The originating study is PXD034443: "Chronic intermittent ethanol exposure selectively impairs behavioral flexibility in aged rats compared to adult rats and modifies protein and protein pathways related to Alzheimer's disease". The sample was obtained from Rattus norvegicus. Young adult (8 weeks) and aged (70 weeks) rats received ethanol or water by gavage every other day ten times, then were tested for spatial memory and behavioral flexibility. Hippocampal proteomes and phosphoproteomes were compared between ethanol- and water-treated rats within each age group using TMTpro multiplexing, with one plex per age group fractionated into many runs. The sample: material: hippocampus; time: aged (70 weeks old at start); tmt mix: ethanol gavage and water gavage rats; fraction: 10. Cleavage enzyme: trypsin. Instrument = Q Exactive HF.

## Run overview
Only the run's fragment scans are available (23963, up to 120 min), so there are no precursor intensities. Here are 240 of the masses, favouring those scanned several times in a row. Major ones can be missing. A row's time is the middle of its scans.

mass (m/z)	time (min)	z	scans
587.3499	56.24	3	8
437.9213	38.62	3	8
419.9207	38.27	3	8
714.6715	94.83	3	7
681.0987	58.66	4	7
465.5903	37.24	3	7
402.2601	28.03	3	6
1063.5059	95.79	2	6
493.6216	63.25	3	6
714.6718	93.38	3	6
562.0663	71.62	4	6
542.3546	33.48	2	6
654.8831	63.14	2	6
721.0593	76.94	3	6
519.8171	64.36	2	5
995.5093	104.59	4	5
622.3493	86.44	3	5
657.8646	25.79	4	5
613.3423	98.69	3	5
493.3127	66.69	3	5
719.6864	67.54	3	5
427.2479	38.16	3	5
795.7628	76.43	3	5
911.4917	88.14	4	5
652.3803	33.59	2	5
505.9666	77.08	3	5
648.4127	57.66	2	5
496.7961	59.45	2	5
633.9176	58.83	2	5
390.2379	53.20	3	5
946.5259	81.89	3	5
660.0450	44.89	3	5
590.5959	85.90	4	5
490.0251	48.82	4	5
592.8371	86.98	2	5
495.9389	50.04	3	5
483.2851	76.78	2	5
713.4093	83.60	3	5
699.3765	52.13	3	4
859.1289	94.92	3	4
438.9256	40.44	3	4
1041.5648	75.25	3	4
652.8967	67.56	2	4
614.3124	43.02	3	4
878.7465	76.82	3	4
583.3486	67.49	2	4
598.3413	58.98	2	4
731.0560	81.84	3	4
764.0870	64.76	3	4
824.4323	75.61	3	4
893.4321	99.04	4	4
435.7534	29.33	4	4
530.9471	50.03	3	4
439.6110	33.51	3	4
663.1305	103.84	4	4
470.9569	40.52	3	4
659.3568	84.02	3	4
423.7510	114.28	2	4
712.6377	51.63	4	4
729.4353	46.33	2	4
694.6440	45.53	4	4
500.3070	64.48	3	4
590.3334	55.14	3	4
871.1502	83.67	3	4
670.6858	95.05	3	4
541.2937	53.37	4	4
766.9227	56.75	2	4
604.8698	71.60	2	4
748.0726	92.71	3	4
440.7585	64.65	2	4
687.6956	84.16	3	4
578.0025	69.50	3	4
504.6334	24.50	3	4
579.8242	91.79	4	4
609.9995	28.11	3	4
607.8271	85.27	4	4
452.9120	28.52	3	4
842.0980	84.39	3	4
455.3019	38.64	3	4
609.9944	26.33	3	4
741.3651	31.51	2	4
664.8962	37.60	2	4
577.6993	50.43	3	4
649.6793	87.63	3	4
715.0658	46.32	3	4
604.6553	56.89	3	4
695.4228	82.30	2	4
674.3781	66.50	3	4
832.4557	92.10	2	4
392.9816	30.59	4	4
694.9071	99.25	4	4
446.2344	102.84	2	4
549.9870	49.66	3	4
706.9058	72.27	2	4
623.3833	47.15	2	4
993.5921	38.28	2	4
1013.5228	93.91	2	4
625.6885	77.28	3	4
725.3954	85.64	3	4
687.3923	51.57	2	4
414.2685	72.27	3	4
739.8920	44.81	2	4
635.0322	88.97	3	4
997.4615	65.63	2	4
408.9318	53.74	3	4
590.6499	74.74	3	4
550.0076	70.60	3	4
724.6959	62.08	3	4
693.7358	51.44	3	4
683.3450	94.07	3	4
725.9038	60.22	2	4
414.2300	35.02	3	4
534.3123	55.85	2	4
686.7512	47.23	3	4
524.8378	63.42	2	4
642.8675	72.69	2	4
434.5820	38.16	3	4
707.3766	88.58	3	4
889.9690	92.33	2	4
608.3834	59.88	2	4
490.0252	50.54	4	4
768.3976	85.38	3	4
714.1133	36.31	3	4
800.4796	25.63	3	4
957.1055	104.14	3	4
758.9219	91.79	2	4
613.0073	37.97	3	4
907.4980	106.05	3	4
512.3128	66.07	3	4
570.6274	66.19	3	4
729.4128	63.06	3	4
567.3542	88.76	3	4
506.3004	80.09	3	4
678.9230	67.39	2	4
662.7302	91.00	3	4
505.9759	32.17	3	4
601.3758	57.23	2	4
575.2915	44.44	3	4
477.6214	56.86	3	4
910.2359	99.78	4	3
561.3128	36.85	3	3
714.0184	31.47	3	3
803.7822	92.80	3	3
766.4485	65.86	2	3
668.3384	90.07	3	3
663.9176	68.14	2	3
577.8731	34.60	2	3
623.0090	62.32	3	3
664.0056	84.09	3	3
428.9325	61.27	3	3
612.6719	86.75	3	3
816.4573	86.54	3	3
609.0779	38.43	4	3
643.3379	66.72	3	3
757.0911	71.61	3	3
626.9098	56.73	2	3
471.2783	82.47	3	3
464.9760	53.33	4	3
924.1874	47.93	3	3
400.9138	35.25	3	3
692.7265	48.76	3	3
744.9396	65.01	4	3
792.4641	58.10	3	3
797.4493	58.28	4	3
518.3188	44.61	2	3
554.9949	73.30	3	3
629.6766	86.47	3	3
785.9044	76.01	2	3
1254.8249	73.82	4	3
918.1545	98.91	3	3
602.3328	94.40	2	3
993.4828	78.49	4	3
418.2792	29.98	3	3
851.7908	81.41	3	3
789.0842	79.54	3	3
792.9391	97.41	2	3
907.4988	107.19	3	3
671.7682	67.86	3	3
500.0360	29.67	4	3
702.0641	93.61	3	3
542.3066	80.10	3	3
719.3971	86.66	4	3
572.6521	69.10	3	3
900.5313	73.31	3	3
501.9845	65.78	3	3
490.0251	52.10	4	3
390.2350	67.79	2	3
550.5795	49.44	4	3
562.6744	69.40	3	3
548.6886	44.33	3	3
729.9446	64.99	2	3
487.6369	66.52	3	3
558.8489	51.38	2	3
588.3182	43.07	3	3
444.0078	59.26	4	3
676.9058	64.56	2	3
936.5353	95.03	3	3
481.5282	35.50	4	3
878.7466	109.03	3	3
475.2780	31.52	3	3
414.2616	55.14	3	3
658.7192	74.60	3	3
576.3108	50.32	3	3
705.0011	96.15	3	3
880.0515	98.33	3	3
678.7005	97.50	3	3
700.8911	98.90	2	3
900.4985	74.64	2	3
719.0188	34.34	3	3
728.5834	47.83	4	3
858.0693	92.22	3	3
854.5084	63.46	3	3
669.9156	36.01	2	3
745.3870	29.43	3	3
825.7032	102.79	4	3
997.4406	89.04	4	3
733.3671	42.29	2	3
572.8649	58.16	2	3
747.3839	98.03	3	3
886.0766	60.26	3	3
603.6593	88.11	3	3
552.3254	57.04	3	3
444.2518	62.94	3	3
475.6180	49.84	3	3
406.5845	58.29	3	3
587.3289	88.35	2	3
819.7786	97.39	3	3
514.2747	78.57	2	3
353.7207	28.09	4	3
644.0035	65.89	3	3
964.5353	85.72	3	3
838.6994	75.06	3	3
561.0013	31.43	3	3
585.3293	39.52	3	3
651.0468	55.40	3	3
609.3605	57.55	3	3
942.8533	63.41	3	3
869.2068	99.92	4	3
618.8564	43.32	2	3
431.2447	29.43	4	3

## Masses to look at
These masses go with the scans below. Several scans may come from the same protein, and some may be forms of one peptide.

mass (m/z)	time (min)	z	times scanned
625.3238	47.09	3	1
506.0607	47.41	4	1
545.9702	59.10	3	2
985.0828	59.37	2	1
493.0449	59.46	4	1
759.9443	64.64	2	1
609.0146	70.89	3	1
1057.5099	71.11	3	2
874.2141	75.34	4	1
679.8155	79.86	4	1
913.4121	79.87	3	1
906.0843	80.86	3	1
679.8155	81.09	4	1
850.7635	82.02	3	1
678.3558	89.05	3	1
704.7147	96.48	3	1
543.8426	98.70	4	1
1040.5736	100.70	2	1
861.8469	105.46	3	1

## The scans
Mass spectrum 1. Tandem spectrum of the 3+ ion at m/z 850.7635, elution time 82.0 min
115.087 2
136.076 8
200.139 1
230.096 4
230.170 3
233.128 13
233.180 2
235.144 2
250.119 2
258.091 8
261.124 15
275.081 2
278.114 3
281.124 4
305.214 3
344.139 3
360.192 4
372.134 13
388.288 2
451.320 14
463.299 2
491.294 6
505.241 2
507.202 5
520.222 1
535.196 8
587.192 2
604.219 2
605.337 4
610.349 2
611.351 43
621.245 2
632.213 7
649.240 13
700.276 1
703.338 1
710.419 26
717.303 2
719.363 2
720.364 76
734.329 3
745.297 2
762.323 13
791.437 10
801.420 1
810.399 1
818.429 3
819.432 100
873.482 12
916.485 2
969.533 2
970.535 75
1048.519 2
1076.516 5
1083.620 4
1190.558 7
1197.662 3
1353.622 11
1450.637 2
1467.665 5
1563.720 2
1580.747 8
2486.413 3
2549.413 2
Matched peaks: 451.320: y1+ +K[TMTpro]; 611.351: y2+ +C[Carbamidomethyl]; 710.419: y3+ +V; 873.482: y4+ +Y; 970.535: y5+ +P; 1083.620: y6+ +L; 1197.662: y7+ +N; 491.294: b1+ +[TMTpro]-W; 605.337: b2+ +N; 720.364: b3+ +D; 819.432: b4+ +V; 916.485: b5+ +P; 1076.516: b6+ +C[Carbamidomethyl]; 1190.558: b7+ +N; 1353.622: b8+ +Y; 1467.665: b9+ +N; 1580.747: b10+ +L; 703.338: b3-NH3+; 801.420: b4-H2O+; 1450.637: b9-NH3+; 1563.720: b10-NH3+; 463.299: a1+; 791.437: a4+; 1048.519: a6+; 230.096: int(PC[Carbamidomethyl]-CO); 233.128: int(PY-CO); 250.119: int(NY-CO); 258.091: int(PC[Carbamidomethyl]); 261.124: int(PY); 275.081: int(C[Carbamidomethyl]N); 278.114: int(NY); 360.192: int(PYV); 372.134: int(PC[Carbamidomethyl]N); 505.241: int(NYNL); 520.222: int(PYVC[Carbamidomethyl]); 535.196: int(PC[Carbamidomethyl]NY); 649.240: int(PC[Carbamidomethyl]NYN); 762.323: int(PC[Carbamidomethyl]NYNL); 136.076: imm(Y); 305.214: intact tag
Peptide matches:
#1 [TMTpro]-WNDVPC[Carbamidomethyl]NYNLPYVC[Carbamidomethyl]K[TMTpro]	secure, 99%

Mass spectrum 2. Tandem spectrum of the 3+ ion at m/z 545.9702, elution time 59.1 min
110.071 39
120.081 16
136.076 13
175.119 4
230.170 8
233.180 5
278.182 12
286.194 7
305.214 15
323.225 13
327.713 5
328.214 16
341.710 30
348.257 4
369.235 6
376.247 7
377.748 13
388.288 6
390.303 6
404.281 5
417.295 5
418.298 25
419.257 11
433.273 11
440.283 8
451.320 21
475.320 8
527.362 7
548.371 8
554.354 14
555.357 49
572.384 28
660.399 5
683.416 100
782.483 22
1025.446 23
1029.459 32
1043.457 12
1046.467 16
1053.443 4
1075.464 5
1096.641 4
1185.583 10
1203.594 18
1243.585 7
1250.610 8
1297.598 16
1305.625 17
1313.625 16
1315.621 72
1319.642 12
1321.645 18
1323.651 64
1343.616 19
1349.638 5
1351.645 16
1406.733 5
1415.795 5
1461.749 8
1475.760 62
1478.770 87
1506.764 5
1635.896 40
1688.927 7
Matched peaks: no assignments
Peptide matches: unidentified

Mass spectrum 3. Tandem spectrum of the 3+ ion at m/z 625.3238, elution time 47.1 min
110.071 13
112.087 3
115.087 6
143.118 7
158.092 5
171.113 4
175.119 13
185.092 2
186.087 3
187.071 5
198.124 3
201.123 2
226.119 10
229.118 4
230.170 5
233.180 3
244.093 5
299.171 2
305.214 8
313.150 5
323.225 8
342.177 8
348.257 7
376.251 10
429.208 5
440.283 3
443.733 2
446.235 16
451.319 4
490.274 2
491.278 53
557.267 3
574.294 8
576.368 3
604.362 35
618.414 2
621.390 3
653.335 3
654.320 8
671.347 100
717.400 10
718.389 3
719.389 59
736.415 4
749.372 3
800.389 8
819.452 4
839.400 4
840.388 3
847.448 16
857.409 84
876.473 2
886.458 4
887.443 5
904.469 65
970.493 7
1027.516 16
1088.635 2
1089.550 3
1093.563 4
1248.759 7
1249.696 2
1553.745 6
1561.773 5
Matched peaks: 175.119: y1+ +R; 446.235: y4+ +SPS; 574.294: y5+ +Q; 671.347: y6+ +P; 800.389: y7+ +E; 857.409: y8+ +G; 429.208: y8++; 970.493: y9+ +I; 1027.516: y10+ +G; 376.251: b1+ +[TMTpro]-A; 491.278: b2+ +D; 604.362: b3+ +L; 719.389: b4+ +N[Deamidated]; 847.448: b5+ +Q; 904.469: b6+ +G; 158.092: y1-NH3+; 342.177: y3-NH3+; 557.267: y5-NH3+; 653.335: y6-H2O+; 654.320: y6-NH3+; 839.400: y8-H2O+; 840.388: y8-NH3+; 886.458: b6-H2O+; 887.443: b6-NH3+; 348.257: a1+; 576.368: a3+; 819.452: a5+; 876.473: a6+; 143.118: int(GI-CO); 171.113: int(GI); 185.092: int(SP); 186.087: int(QG); 187.071: int(GE); 198.124: int(PQ-CO); 201.123: int(DL-CO); 226.119: int(PQ); 229.118: int(DL); 244.093: int(N[Deamidated]Q); 299.171: int(QGI); 313.150: int(PQS); 112.087: imm(R-NH3); 305.214: intact tag
Peptide matches:
#1 [TMTpro]-ADLN[Deamidated]QGIGEPQSPSR	secure, 99%

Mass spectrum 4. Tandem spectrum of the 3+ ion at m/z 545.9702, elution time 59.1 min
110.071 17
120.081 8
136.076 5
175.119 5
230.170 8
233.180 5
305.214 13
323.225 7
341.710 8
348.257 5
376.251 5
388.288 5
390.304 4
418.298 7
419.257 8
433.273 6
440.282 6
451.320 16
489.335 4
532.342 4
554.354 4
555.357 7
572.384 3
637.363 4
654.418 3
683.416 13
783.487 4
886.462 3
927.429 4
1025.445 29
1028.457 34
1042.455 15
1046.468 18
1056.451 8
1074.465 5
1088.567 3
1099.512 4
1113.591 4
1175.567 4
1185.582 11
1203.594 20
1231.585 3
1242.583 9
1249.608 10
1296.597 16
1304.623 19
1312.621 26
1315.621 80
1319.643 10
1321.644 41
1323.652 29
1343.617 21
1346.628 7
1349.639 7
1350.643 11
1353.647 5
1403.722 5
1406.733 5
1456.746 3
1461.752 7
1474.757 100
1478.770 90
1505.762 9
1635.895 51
Matched peaks: 451.320: y1+ +K[TMTpro]; 886.462: y5+; 1113.591: y7+ +NI; 376.251: b1+ +[TMTpro]-A; 637.363: b3+ +FN; 1185.582: b8+; 348.257: a1+; 1635.895: precursor+; 120.081: imm(F); 305.214: intact tag
Peptide matches:
#1 [TMTpro]-AFNINPSDK[TMTpro] + a sodium ion in place of a proton (+21.982 Da) (site open)	outside chance, 30%
#2 something else	favoured, 70%

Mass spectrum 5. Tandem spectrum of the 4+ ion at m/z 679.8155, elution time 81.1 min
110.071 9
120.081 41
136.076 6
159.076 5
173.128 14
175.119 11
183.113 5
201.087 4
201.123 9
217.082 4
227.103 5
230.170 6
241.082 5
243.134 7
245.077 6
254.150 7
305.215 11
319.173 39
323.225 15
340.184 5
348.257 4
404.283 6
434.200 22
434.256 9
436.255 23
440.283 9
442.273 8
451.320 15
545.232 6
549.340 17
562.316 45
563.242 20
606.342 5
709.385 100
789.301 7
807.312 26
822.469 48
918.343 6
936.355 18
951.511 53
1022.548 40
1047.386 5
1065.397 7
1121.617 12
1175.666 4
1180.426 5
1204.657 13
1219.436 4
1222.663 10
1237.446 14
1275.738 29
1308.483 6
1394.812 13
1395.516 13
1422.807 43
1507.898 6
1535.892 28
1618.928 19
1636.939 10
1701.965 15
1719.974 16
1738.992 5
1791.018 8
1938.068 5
Matched peaks: 175.119: y1+ +R; 319.173: y3+ +GS; 434.200: y4+ +D; 563.242: y5+ +E; 807.312: y7+ +ED; 936.355: y8+ +E; 1065.397: y9+ +E; 1180.426: y10+ +D; 1237.446: y11+ +G; 1308.483: y12+ +A; 1395.516: y13+ +S; 434.256: b1+ +[TMTpro]-E; 562.316: b2+ +Q; 709.385: b3+ +F; 822.469: b4+ +L; 951.511: b5+ +E; 1022.548: b6+ +A; 1121.617: b7+ +V; 1222.663: b8+ +T; 545.232: y5-H2O+; 789.301: y7-H2O+; 918.343: y8-H2O+; 1047.386: y9-H2O+; 1219.436: y11-H2O+; 1204.657: b8-H2O+; 159.076: int(SA); 173.128: int(VT-CO); 183.113: int(VT-H2O); 201.087: int(EA); 201.123: int(VT); 217.082: int(DE-CO); 243.134: int(LE); 245.077: int(DE); 120.081: imm(F); 305.215: intact tag
Peptide matches:
#1 [TMTpro]-EQFLEAVTVSAGDEEEDEDGSR	secure, 99%

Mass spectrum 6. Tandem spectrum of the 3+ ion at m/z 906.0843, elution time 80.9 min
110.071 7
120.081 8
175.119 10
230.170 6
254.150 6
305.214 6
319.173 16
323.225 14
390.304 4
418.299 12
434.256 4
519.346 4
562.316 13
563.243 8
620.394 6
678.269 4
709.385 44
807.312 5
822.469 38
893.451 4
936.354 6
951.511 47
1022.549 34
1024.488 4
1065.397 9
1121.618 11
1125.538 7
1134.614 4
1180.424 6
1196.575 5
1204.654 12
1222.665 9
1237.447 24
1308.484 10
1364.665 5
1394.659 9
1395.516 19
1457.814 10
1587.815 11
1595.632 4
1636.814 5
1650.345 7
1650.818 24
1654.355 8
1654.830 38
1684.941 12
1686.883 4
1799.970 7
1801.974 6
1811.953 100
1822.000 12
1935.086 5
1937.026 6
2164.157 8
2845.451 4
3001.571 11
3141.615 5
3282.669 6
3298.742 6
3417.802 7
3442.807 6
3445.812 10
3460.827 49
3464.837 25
Same neutral mass as scan 5, in a different charge state and at about the same time. The peaks in common include scan 5's y5+, y7+, y8+, y9+, y10+, y11+, y12+ and y13+.
Matched peaks: 175.119: y1+ +R; 319.173: y3+ +GS; 563.243: y5+ +ED; 678.269: y6+ +D; 807.312: y7+ +E; 936.354: y8+ +E; 1065.397: y9+ +E; 1180.424: y10+ +D; 1237.447: y11+ +G; 1308.484: y12+ +A; 1395.516: y13+ +S; 1595.632: y15+ +TV; 434.256: b1+ +[TMTpro]-E; 562.316: b2+ +Q; 709.385: b3+ +F; 822.469: b4+ +L; 951.511: b5+ +E; 1022.549: b6+ +A; 1121.618: b7+ +V; 1222.665: b8+ +T; 1204.654: b8-H2O+; 120.081: imm(F); 305.214: intact tag
Peptide matches:
#1 [TMTpro]-EQFLEAVTVSAGDEEEDEDGSR	secure, 99%

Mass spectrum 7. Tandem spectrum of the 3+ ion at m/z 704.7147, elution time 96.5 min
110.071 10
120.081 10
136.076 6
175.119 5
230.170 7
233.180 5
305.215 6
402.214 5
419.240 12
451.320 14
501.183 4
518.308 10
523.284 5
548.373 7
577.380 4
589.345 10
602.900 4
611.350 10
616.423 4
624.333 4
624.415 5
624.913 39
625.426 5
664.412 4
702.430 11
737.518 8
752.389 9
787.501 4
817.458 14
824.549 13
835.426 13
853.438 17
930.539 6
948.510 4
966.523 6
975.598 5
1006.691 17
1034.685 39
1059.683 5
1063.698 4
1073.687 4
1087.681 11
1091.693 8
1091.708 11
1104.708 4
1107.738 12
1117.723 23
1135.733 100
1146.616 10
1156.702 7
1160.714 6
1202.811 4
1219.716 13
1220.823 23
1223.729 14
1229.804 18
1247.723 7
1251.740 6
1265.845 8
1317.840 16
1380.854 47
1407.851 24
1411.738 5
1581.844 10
Matched peaks: 175.119: y1+ +R; 419.240: y3+ +PF; 518.308: y4+ +V; 589.345: y5+ +A; 702.430: y6+ +L; 817.458: y7+ +D; 930.539: y8+ +L; 1146.616: y10+ +SE; 523.284: b1+ +[TMTpro]-W[Dioxidation]; 624.333: b2+ +T; 752.389: b3+ +Q; 853.438: b4+ +T; 966.523: b5+ +L; 402.214: y3-NH3+; 835.426: b4-H2O+; 948.510: b5-H2O+; 120.081: imm(F); 305.215: intact tag
Peptide matches:
#1 [TMTpro]-W[Dioxidation]TQTLSELDLAVPFR	probable, 90%

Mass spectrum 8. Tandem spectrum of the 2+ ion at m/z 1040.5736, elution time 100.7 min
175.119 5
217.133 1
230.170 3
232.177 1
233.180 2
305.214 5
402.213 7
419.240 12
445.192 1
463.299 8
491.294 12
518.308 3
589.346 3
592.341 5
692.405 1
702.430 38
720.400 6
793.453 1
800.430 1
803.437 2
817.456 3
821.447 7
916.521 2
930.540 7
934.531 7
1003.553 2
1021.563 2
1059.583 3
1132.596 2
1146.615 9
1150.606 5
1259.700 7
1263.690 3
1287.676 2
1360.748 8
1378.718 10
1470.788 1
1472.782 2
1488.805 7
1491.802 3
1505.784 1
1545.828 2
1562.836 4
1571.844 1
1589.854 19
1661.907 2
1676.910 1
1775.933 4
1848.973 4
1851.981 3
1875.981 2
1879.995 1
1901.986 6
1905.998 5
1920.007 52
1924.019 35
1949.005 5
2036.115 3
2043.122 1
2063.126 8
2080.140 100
Relative to scan 7, this peptide measures about 31.99 Da lighter. Shared peaks include scan 7's y1+, y3+, y4+, y5+, y6+, y7+, y8+ and y10+. Shifted by that mass: scan 7's b1+ to 491.294, b2+ to 592.341, b3+ to 720.400, b4+ to 821.447, b5+ to 934.531.
Matched peaks: 175.119: y1+ +R; 419.240: y3+ +PF; 518.308: y4+ +V; 589.346: y5+ +A; 702.430: y6+ +L; 817.456: y7+ +D; 930.540: y8+ +L; 1059.583: y9+ +E; 1146.615: y10+ +S; 1259.700: y11+ +L; 1360.748: y12+ +T; 1488.805: y13+ +Q; 1589.854: y14+ +T; 491.294: b1+ +[TMTpro]-W; 592.341: b2+ +T; 720.400: b3+ +Q; 821.447: b4+ +T; 934.531: b5+ +L; 1021.563: b6+ +S; 1150.606: b7+ +E; 1263.690: b8+ +L; 1378.718: b9+ +D; 1491.802: b10+ +L; 1562.836: b11+ +A; 1661.907: b12+ +V; 402.213: y3-NH3+; 800.430: y7-NH3+; 1470.788: y13-H2O+; 1571.844: y14-H2O+; 803.437: b4-H2O+; 916.521: b5-H2O+; 1003.553: b6-H2O+; 1132.596: b7-H2O+; 463.299: a1+; 692.405: a3+; 793.453: a4+; 2080.140: precursor+; 445.192: int(SELD); 305.214: intact tag
Peptide matches:
#1 [TMTpro]-WTQTLSELDLAVPFR	secure, 99%

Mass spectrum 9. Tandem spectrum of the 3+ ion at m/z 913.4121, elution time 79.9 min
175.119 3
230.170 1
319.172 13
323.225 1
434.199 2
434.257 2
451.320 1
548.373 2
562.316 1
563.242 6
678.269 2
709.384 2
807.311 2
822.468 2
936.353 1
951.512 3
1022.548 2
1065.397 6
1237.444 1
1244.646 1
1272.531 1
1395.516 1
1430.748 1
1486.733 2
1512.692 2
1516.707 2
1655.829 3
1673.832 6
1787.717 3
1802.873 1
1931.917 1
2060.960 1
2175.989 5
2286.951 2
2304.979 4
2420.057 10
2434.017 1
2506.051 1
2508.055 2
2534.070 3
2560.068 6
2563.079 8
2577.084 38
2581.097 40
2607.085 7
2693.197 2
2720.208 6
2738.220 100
Matched peaks: no assignments
Peptide matches: none found

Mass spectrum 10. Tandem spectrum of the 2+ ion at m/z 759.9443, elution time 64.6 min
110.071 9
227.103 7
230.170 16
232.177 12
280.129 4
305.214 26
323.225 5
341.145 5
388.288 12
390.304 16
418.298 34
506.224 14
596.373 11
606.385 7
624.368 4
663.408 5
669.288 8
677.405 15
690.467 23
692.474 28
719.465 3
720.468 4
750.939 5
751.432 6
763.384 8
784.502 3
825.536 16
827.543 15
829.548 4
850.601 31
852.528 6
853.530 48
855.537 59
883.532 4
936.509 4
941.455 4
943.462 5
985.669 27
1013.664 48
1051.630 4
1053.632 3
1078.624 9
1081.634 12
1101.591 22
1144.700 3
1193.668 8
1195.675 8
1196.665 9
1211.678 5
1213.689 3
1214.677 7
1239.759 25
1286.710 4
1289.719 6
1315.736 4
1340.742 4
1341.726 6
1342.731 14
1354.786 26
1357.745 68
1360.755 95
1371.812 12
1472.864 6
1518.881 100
Matched peaks: 280.129: y2+ +NF; 506.224: y4+ +PE; 669.288: y5+ +Y; 1101.591: y6+ +K[TMTpro]; 418.298: b1+ +[TMTpro]-I; 850.601: b2+ +K[TMTpro]; 1013.664: b3+ +Y; 1239.759: b5+ +PE; 677.405: b6++ +N; 390.304: a1+; 985.669: a3+; 750.939: precursor-H2O++; 751.432: precursor-NH3++; 1518.881: precursor+; 341.145: int(PEN); 305.214: intact tag
Peptide matches:
#1 [TMTpro]-IK[TMTpro]YPENF	probable, 95%

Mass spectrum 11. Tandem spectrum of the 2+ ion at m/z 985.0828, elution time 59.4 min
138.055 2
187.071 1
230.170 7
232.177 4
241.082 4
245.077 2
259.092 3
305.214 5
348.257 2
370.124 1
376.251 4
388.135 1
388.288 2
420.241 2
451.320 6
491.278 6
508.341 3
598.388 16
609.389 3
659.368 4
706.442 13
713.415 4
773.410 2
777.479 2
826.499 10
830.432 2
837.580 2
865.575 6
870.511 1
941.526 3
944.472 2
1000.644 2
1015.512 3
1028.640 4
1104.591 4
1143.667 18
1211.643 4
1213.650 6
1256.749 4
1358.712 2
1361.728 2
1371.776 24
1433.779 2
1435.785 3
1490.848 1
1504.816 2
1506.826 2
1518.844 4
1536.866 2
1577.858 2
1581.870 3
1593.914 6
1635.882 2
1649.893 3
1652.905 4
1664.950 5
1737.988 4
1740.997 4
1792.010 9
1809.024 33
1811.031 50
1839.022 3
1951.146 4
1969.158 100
Matched peaks: 451.320: y1+ +K[TMTpro]; 598.388: y2+ +F; 713.415: y3+ +D; 826.499: y4+ +L; 941.526: y5+ +D; 1104.591: y6+ +Y; 1593.914: y8+ +GK[TMTpro]; 376.251: b1+ +[TMTpro]-A; 865.575: b3+ +GK[TMTpro]; 1028.640: b4+ +Y; 1143.667: b5+ +D; 1256.749: b6+ +L; 1371.776: b7+ +D; 1518.844: b8+ +F; 348.257: a1+; 837.580: a3+; 1000.644: a4+; 1490.848: a8+; 1969.158: precursor+; 305.214: intact tag
Peptide matches:
#1 [TMTpro]-AGK[TMTpro]YDLDFK[TMTpro]	secure, 99%

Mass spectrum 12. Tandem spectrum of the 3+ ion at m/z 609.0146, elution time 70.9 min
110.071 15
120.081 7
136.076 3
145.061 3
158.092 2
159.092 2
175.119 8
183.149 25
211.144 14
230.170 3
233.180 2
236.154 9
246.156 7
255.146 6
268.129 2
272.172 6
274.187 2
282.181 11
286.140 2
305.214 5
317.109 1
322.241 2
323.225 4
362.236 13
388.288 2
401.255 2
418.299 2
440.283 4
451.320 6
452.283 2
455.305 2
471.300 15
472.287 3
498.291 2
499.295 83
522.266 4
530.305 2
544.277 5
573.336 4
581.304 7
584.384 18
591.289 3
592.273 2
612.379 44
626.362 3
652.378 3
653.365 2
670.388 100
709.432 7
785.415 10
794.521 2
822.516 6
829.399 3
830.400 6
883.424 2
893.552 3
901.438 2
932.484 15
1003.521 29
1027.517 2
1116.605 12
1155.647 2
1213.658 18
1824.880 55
Matched peaks: 175.119: y1+ +R; 272.172: y2+ +P; 472.287: y4+ +SI; 573.336: y5+ +T; 670.388: y6+ +P; 785.415: y7+ +D; 932.484: y8+ +F; 1003.521: y9+ +A; 1116.605: y10+ +L; 1213.658: y11+ +P; 362.236: b1+ +[TMTpro]-G; 499.295: b2+ +H; 612.379: b3+ +I; 709.432: b4+ +P; 822.516: b5+ +L; 893.552: b6+ +A; 1155.647: b8+ +FD; 158.092: y1-NH3+; 255.146: y2-NH3+; 652.378: y6-H2O+; 653.365: y6-NH3+; 471.300: a2+; 584.384: a3+; 794.521: a5+; 183.149: int(IP-CO); 211.144: int(IP); 268.129: int(PTS-H2O); 282.181: int(PLA); 286.140: int(PTS); 544.277: int(PLAFD); 110.071: imm(H); 120.081: imm(F); 305.214: intact tag
Peptide matches:
#1 [TMTpro]-GHIPLAFDPTSIPR	secure, 99%

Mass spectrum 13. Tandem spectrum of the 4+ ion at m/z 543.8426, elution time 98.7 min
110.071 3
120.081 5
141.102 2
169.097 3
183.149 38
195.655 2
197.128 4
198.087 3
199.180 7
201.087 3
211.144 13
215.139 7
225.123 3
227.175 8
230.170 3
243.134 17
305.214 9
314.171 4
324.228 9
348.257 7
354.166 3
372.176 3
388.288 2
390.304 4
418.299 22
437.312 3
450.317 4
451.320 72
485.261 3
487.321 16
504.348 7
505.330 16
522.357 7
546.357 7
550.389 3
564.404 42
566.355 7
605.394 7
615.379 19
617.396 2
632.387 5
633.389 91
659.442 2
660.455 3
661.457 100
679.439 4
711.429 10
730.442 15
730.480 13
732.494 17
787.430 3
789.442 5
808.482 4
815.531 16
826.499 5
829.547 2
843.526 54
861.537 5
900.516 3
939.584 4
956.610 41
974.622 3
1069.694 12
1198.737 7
Matched peaks: 451.320: y1+ +K[TMTpro]; 564.404: y2+ +L; 661.457: y3+ +P; 732.494: y4+ +A; 861.537: y5+ +E; 974.622: y6+ +L; 418.299: b1+ +[TMTpro]-L; 505.330: b2+ +S; 633.389: b3+ +Q; 730.442: b4+ +P; 843.526: b5+ +I; 956.610: b6+ +L; 1069.694: b7+ +L; 1198.737: b8+ +E; 487.321: b2-H2O+; 615.379: b3-H2O+; 826.499: b5-NH3+; 939.584: b6-NH3+; 390.304: a1+; 605.394: a3+; 815.531: a5+; 141.102: int(AP-CO); 169.097: int(AP); 183.149: int(PI-CO); 199.180: int(IL-CO); 201.087: int(EA); 211.144: int(PI); 215.139: int(LE-CO); 225.123: int(LE-H2O); 227.175: int(IL); 243.134: int(LE); 314.171: int(LEA); 324.228: int(PIL); 354.166: int(ELE-H2O); 372.176: int(ELE); 437.312: int(PILL); 485.261: int(LELE); 566.355: int(PILLE); 679.439: int(PILLEL); 305.214: intact tag
Peptide matches:
#1 [TMTpro]-LSQPILLELEAPLK[TMTpro]	secure, 99%

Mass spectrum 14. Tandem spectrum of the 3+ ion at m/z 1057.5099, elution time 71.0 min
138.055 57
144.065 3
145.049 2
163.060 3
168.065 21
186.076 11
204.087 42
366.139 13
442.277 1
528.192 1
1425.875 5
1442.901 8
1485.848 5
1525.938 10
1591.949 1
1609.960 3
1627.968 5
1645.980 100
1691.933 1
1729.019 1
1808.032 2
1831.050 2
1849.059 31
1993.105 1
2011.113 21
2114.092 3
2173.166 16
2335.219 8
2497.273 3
Matched peaks: no assignments
Peptide matches: none found

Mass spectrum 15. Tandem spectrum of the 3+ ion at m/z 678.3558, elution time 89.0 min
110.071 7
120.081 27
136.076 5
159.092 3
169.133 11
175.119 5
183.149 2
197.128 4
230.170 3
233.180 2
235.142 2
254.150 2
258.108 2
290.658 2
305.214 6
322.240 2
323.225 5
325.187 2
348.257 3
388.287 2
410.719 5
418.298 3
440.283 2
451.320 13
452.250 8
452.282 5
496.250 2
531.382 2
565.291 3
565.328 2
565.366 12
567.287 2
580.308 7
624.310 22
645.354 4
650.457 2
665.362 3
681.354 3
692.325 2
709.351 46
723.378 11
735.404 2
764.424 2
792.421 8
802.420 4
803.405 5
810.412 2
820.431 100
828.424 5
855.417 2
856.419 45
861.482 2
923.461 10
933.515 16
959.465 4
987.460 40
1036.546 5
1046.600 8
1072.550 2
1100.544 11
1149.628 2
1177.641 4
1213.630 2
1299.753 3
Matched peaks: 175.119: y1+ +R; 496.250: y4+ +SSF; 567.287: y5+ +A; 624.310: y6+ +G; 723.378: y7+ +V; 820.431: y8+ +P; 410.719: y8++; 933.515: y9+ +L; 1046.600: y10+ +I; 1177.641: y11+ +M; 452.250: b1+ +[TMTpro]-M[Oxidation]; 580.308: b2+ +Q; 709.351: b3+ +E; 856.419: b4+ +F; 987.460: b5+ +M; 1100.544: b6+ +I; 1213.630: b7+ +L; 802.420: y8-H2O+; 803.405: y8-NH3+; 645.354: b3-CH4SO+; 692.325: b3-NH3+; 792.421: b4-CH4SO+; 923.461: b5-CH4SO+; 1036.546: b6-CH4SO+; 1149.628: b7-CH4SO+; 681.354: a3+; 828.424: a4+; 959.465: a5+; 1072.550: a6+; 169.133: int(PV-CO); 197.128: int(PV); 254.150: int(PVG); 258.108: int(QE); 325.187: int(PVGA); 120.081: imm(F); 305.214: intact tag
Peptide matches:
#1 [TMTpro]-M[Oxidation]QEFMILPVGASSFR	secure, 99%

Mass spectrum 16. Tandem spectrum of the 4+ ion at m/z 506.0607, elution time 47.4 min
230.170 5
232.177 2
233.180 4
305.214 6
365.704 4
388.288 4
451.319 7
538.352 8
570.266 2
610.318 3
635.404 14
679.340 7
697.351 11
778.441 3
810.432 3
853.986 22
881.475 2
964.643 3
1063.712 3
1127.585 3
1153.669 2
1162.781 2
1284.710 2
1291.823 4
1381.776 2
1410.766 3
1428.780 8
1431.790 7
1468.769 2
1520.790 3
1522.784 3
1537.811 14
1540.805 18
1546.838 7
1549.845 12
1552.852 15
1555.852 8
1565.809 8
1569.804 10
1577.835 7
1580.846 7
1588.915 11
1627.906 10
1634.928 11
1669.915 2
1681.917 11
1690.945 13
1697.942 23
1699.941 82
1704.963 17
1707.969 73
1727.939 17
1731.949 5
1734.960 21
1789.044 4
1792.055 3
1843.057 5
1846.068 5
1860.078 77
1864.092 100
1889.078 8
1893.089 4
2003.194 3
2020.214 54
Matched peaks: 451.319: y1+ +K[TMTpro]; 365.704: y3++ +QE[Cation:Na]; 1284.710: y8+; 964.643: b3+ +[TMTpro]-K[TMTpro]LN; 1063.712: b4+ +V; 1162.781: b5+ +V; 1291.823: b6+ +E; 305.214: intact tag
Peptide matches:
#1 [TMTpro]-K[TMTpro]LNVVEQEK[TMTpro], carrying a sodium ion in place of a proton (+21.982 Da) at an undetermined site	uncertain, 40%
#2 something else	uncertain, 60%

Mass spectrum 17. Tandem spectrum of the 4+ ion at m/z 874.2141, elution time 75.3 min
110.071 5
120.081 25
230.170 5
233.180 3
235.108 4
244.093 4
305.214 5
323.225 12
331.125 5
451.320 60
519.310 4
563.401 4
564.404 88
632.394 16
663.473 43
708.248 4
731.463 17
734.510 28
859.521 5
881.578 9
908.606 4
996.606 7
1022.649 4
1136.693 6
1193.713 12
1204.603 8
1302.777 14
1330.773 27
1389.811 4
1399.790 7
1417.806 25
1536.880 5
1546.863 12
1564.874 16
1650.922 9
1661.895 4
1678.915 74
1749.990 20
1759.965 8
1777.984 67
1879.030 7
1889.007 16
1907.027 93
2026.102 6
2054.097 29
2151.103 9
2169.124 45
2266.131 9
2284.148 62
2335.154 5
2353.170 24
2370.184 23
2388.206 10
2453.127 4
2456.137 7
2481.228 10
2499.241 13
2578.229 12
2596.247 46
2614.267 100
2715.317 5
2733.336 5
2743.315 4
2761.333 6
Matched peaks: no assignments
Peptide matches: no reliable match

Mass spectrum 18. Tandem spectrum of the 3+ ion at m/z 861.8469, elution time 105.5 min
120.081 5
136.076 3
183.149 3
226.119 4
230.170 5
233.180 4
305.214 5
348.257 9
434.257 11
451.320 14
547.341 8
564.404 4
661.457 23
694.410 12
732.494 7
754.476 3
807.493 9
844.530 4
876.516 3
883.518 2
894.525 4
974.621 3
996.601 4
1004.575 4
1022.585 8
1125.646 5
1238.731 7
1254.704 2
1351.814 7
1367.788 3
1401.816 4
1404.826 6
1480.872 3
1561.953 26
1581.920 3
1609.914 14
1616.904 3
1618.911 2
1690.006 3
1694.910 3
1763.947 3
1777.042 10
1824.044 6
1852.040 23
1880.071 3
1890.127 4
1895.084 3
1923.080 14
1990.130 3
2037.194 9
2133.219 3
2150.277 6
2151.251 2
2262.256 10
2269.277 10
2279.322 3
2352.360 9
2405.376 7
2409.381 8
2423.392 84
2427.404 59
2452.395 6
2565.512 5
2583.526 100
Against scan 13, the neutral mass is about 411.18 Da heavier. The peaks in common include scan 13's y1+, y2+, y3+ and y4+.
Matched peaks: 451.320: y1+ +K[TMTpro]; 564.404: y2+ +L; 661.457: y3+ +P; 732.494: y4+ +A; 883.518: y5+ +E[Cation:Na]; 996.601: y6+ +L; 1125.646: y7+ +E; 1238.731: y8+ +L; 1351.814: y9+ +L; 1561.953: y11+ +PI; 1690.006: y12+ +Q; 1777.042: y13+ +S; 1890.127: y14+ +L; 2037.194: y15+ +F; 2150.277: y16+ +I; 434.257: b1+ +[TMTpro]-E; 547.341: b2+ +I; 694.410: b3+ +F; 807.493: b4+ +L; 894.525: b5+ +S; 1022.585: b6+ +Q; 1852.040: b13+; 1923.080: b14+ +A; 2133.219: b16+ +PL; 876.516: b5-H2O+; 1004.575: b6-H2O+; 1824.044: a13+; 1895.084: a14+; 2583.526: precursor+; 120.081: imm(F); 305.214: intact tag
Peptide matches:
#1 [TMTpro]-EIFLSQPILLELEAPLK[TMTpro] with a sodium ion in place of a proton (+21.982 Da); the site is not settled	probable, 90%

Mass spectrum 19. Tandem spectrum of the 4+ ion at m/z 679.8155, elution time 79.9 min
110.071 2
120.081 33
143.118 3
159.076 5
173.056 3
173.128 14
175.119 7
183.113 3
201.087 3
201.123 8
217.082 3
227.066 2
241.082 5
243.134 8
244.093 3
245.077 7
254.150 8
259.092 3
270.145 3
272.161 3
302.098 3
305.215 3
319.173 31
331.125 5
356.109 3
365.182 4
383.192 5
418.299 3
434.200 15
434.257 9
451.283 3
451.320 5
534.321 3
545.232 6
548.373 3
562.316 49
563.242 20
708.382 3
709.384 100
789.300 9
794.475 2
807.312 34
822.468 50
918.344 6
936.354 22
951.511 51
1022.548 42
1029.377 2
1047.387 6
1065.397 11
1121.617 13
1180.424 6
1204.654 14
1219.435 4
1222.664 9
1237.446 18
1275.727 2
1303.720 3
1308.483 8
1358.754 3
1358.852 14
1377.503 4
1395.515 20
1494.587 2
Same precursor as scan 5. The peaks in common include scan 5's y5+, y7+, y8+, y9+, y10+, y11+, y12+ and y13+.
Matched peaks: 175.119: y1+ +R; 319.173: y3+ +GS; 434.200: y4+ +D; 563.242: y5+ +E; 807.312: y7+ +ED; 936.354: y8+ +E; 1065.397: y9+ +E; 1180.424: y10+ +D; 1237.446: y11+ +G; 1308.483: y12+ +A; 1395.515: y13+ +S; 1494.587: y14+ +V; 434.257: b1+ +[TMTpro]-E; 562.316: b2+ +Q; 709.384: b3+ +F; 822.468: b4+ +L; 951.511: b5+ +E; 1022.548: b6+ +A; 1121.617: b7+ +V; 1222.664: b8+ +T; 545.232: y5-H2O+; 331.125: y6-NH3++; 789.300: y7-H2O+; 918.344: y8-H2O+; 1047.387: y9-H2O+; 1219.435: y11-H2O+; 1377.503: y13-H2O+; 1204.654: b8-H2O+; 1303.720: b9-H2O+; 534.321: a2+; 794.475: a4+; 159.076: int(SA); 173.056: int(GD); 173.128: int(VT-CO); 183.113: int(VT-H2O); 201.087: int(EA); 201.123: int(VT); 217.082: int(DE-CO); 227.066: int(DE-H2O); 241.082: int(EE-H2O); 243.134: int(LE); 244.093: int(AGD); 245.077: int(DE); 254.150: int(AVT-H2O); 259.092: int(EE); 272.161: int(AVT); 302.098: int(GDE); 120.081: imm(F); 305.215: intact tag
Peptide matches:
#1 [TMTpro]-EQFLEAVTVSAGDEEEDEDGSR	secure, 99%

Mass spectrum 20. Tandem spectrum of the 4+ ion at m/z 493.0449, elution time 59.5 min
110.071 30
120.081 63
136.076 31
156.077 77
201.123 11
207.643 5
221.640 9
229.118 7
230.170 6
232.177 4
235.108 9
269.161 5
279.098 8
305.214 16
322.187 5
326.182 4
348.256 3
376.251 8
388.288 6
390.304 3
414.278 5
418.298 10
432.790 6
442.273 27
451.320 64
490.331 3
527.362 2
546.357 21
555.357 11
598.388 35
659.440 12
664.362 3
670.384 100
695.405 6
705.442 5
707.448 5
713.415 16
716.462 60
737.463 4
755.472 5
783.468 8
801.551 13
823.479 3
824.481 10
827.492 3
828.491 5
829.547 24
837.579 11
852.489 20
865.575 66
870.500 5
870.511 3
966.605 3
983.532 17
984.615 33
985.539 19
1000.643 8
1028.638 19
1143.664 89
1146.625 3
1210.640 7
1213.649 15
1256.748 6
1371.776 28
The same neutral mass as scan 11, at another charge and at about the same time. The peaks in common include that scan's b3+, b4+, b5+, b6+, b7+, y1+, y2+ and y3+.
Matched peaks: 451.320: y1+ +K[TMTpro]; 598.388: y2+ +F; 713.415: y3+ +D; 376.251: b1+ +[TMTpro]-A; 865.575: b3+ +GK[TMTpro]; 1028.638: b4+ +Y; 1143.664: b5+ +D; 1256.748: b6+ +L; 1371.776: b7+ +D; 695.405: y3-H2O+; 348.256: a1+; 837.579: a3+; 1000.643: a4+; 824.481: int(K[TMTpro]YDL); 120.081: imm(F); 136.076: imm(Y); 305.214: intact tag
Peptide matches:
#1 [TMTpro]-AGK[TMTpro]YDLDFK[TMTpro]	secure, 99%

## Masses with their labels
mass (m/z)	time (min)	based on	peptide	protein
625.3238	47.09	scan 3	[TMTpro]-ADLN[Deamidated]QGIGEPQSPSR	Efhd2
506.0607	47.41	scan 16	[TMTpro]-K[TMTpro]LNVVEQEK[TMTpro] + a sodium ion in place of a proton (+21.982 Da) (site open) (only a guess)	Eno1, if the peptide is right
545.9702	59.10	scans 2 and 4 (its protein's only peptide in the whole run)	[TMTpro]-AFNINPSDK[TMTpro], carrying a sodium ion in place of a proton (+21.982 Da) at an undetermined site (only a guess)	Lamp1, if the peptide is right (rests on one peptide)
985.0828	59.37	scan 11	[TMTpro]-AGK[TMTpro]YDLDFK[TMTpro]	Eno1
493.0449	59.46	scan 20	[TMTpro]-AGK[TMTpro]YDLDFK[TMTpro]	Eno1
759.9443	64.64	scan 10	[TMTpro]-IK[TMTpro]YPENF	Ppp1cb (or a close relative)
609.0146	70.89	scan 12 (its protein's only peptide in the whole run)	[TMTpro]-GHIPLAFDPTSIPR	Ncor2 (rests on one peptide)
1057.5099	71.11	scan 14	unlabelled	-
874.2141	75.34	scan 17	unlabelled	-
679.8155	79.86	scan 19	[TMTpro]-EQFLEAVTVSAGDEEEDEDGSR	Slc8a2
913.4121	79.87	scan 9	unlabelled	-
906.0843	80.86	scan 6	[TMTpro]-EQFLEAVTVSAGDEEEDEDGSR	Slc8a2
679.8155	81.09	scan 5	[TMTpro]-EQFLEAVTVSAGDEEEDEDGSR	Slc8a2
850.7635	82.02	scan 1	[TMTpro]-WNDVPC[Carbamidomethyl]NYNLPYVC[Carbamidomethyl]K[TMTpro]	Ncan
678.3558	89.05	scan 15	[TMTpro]-M[Oxidation]QEFMILPVGASSFR	Eno1
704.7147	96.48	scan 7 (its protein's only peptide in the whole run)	[TMTpro]-W[Dioxidation]TQTLSELDLAVPFR	Nudc (rests on one peptide)
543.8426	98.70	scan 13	[TMTpro]-LSQPILLELEAPLK[TMTpro]	Ppp1cb (or a close relative)
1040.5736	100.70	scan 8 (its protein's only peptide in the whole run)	[TMTpro]-WTQTLSELDLAVPFR	Nudc (rests on one peptide)
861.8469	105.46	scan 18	[TMTpro]-EIFLSQPILLELEAPLK[TMTpro] plus a sodium ion in place of a proton (+21.982 Da), site not determined	Ppp1cb (or a close relative)

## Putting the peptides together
- Scans 10, 13 and 18: 3 peptides of Serine/threonine-protein phosphatase PP1-beta catalytic subunit (Ppp1cb, P62142). These scans cover residues 43-59 and 111-117 of its 327 residues. Each could also come from a close relative.
- Scans 11, 15 and 20: 2 peptides of Alpha-enolase (Eno1, P04764). These scans cover residues 165-179 and 254-262 of its 434 residues. Scan 16 may belong here too.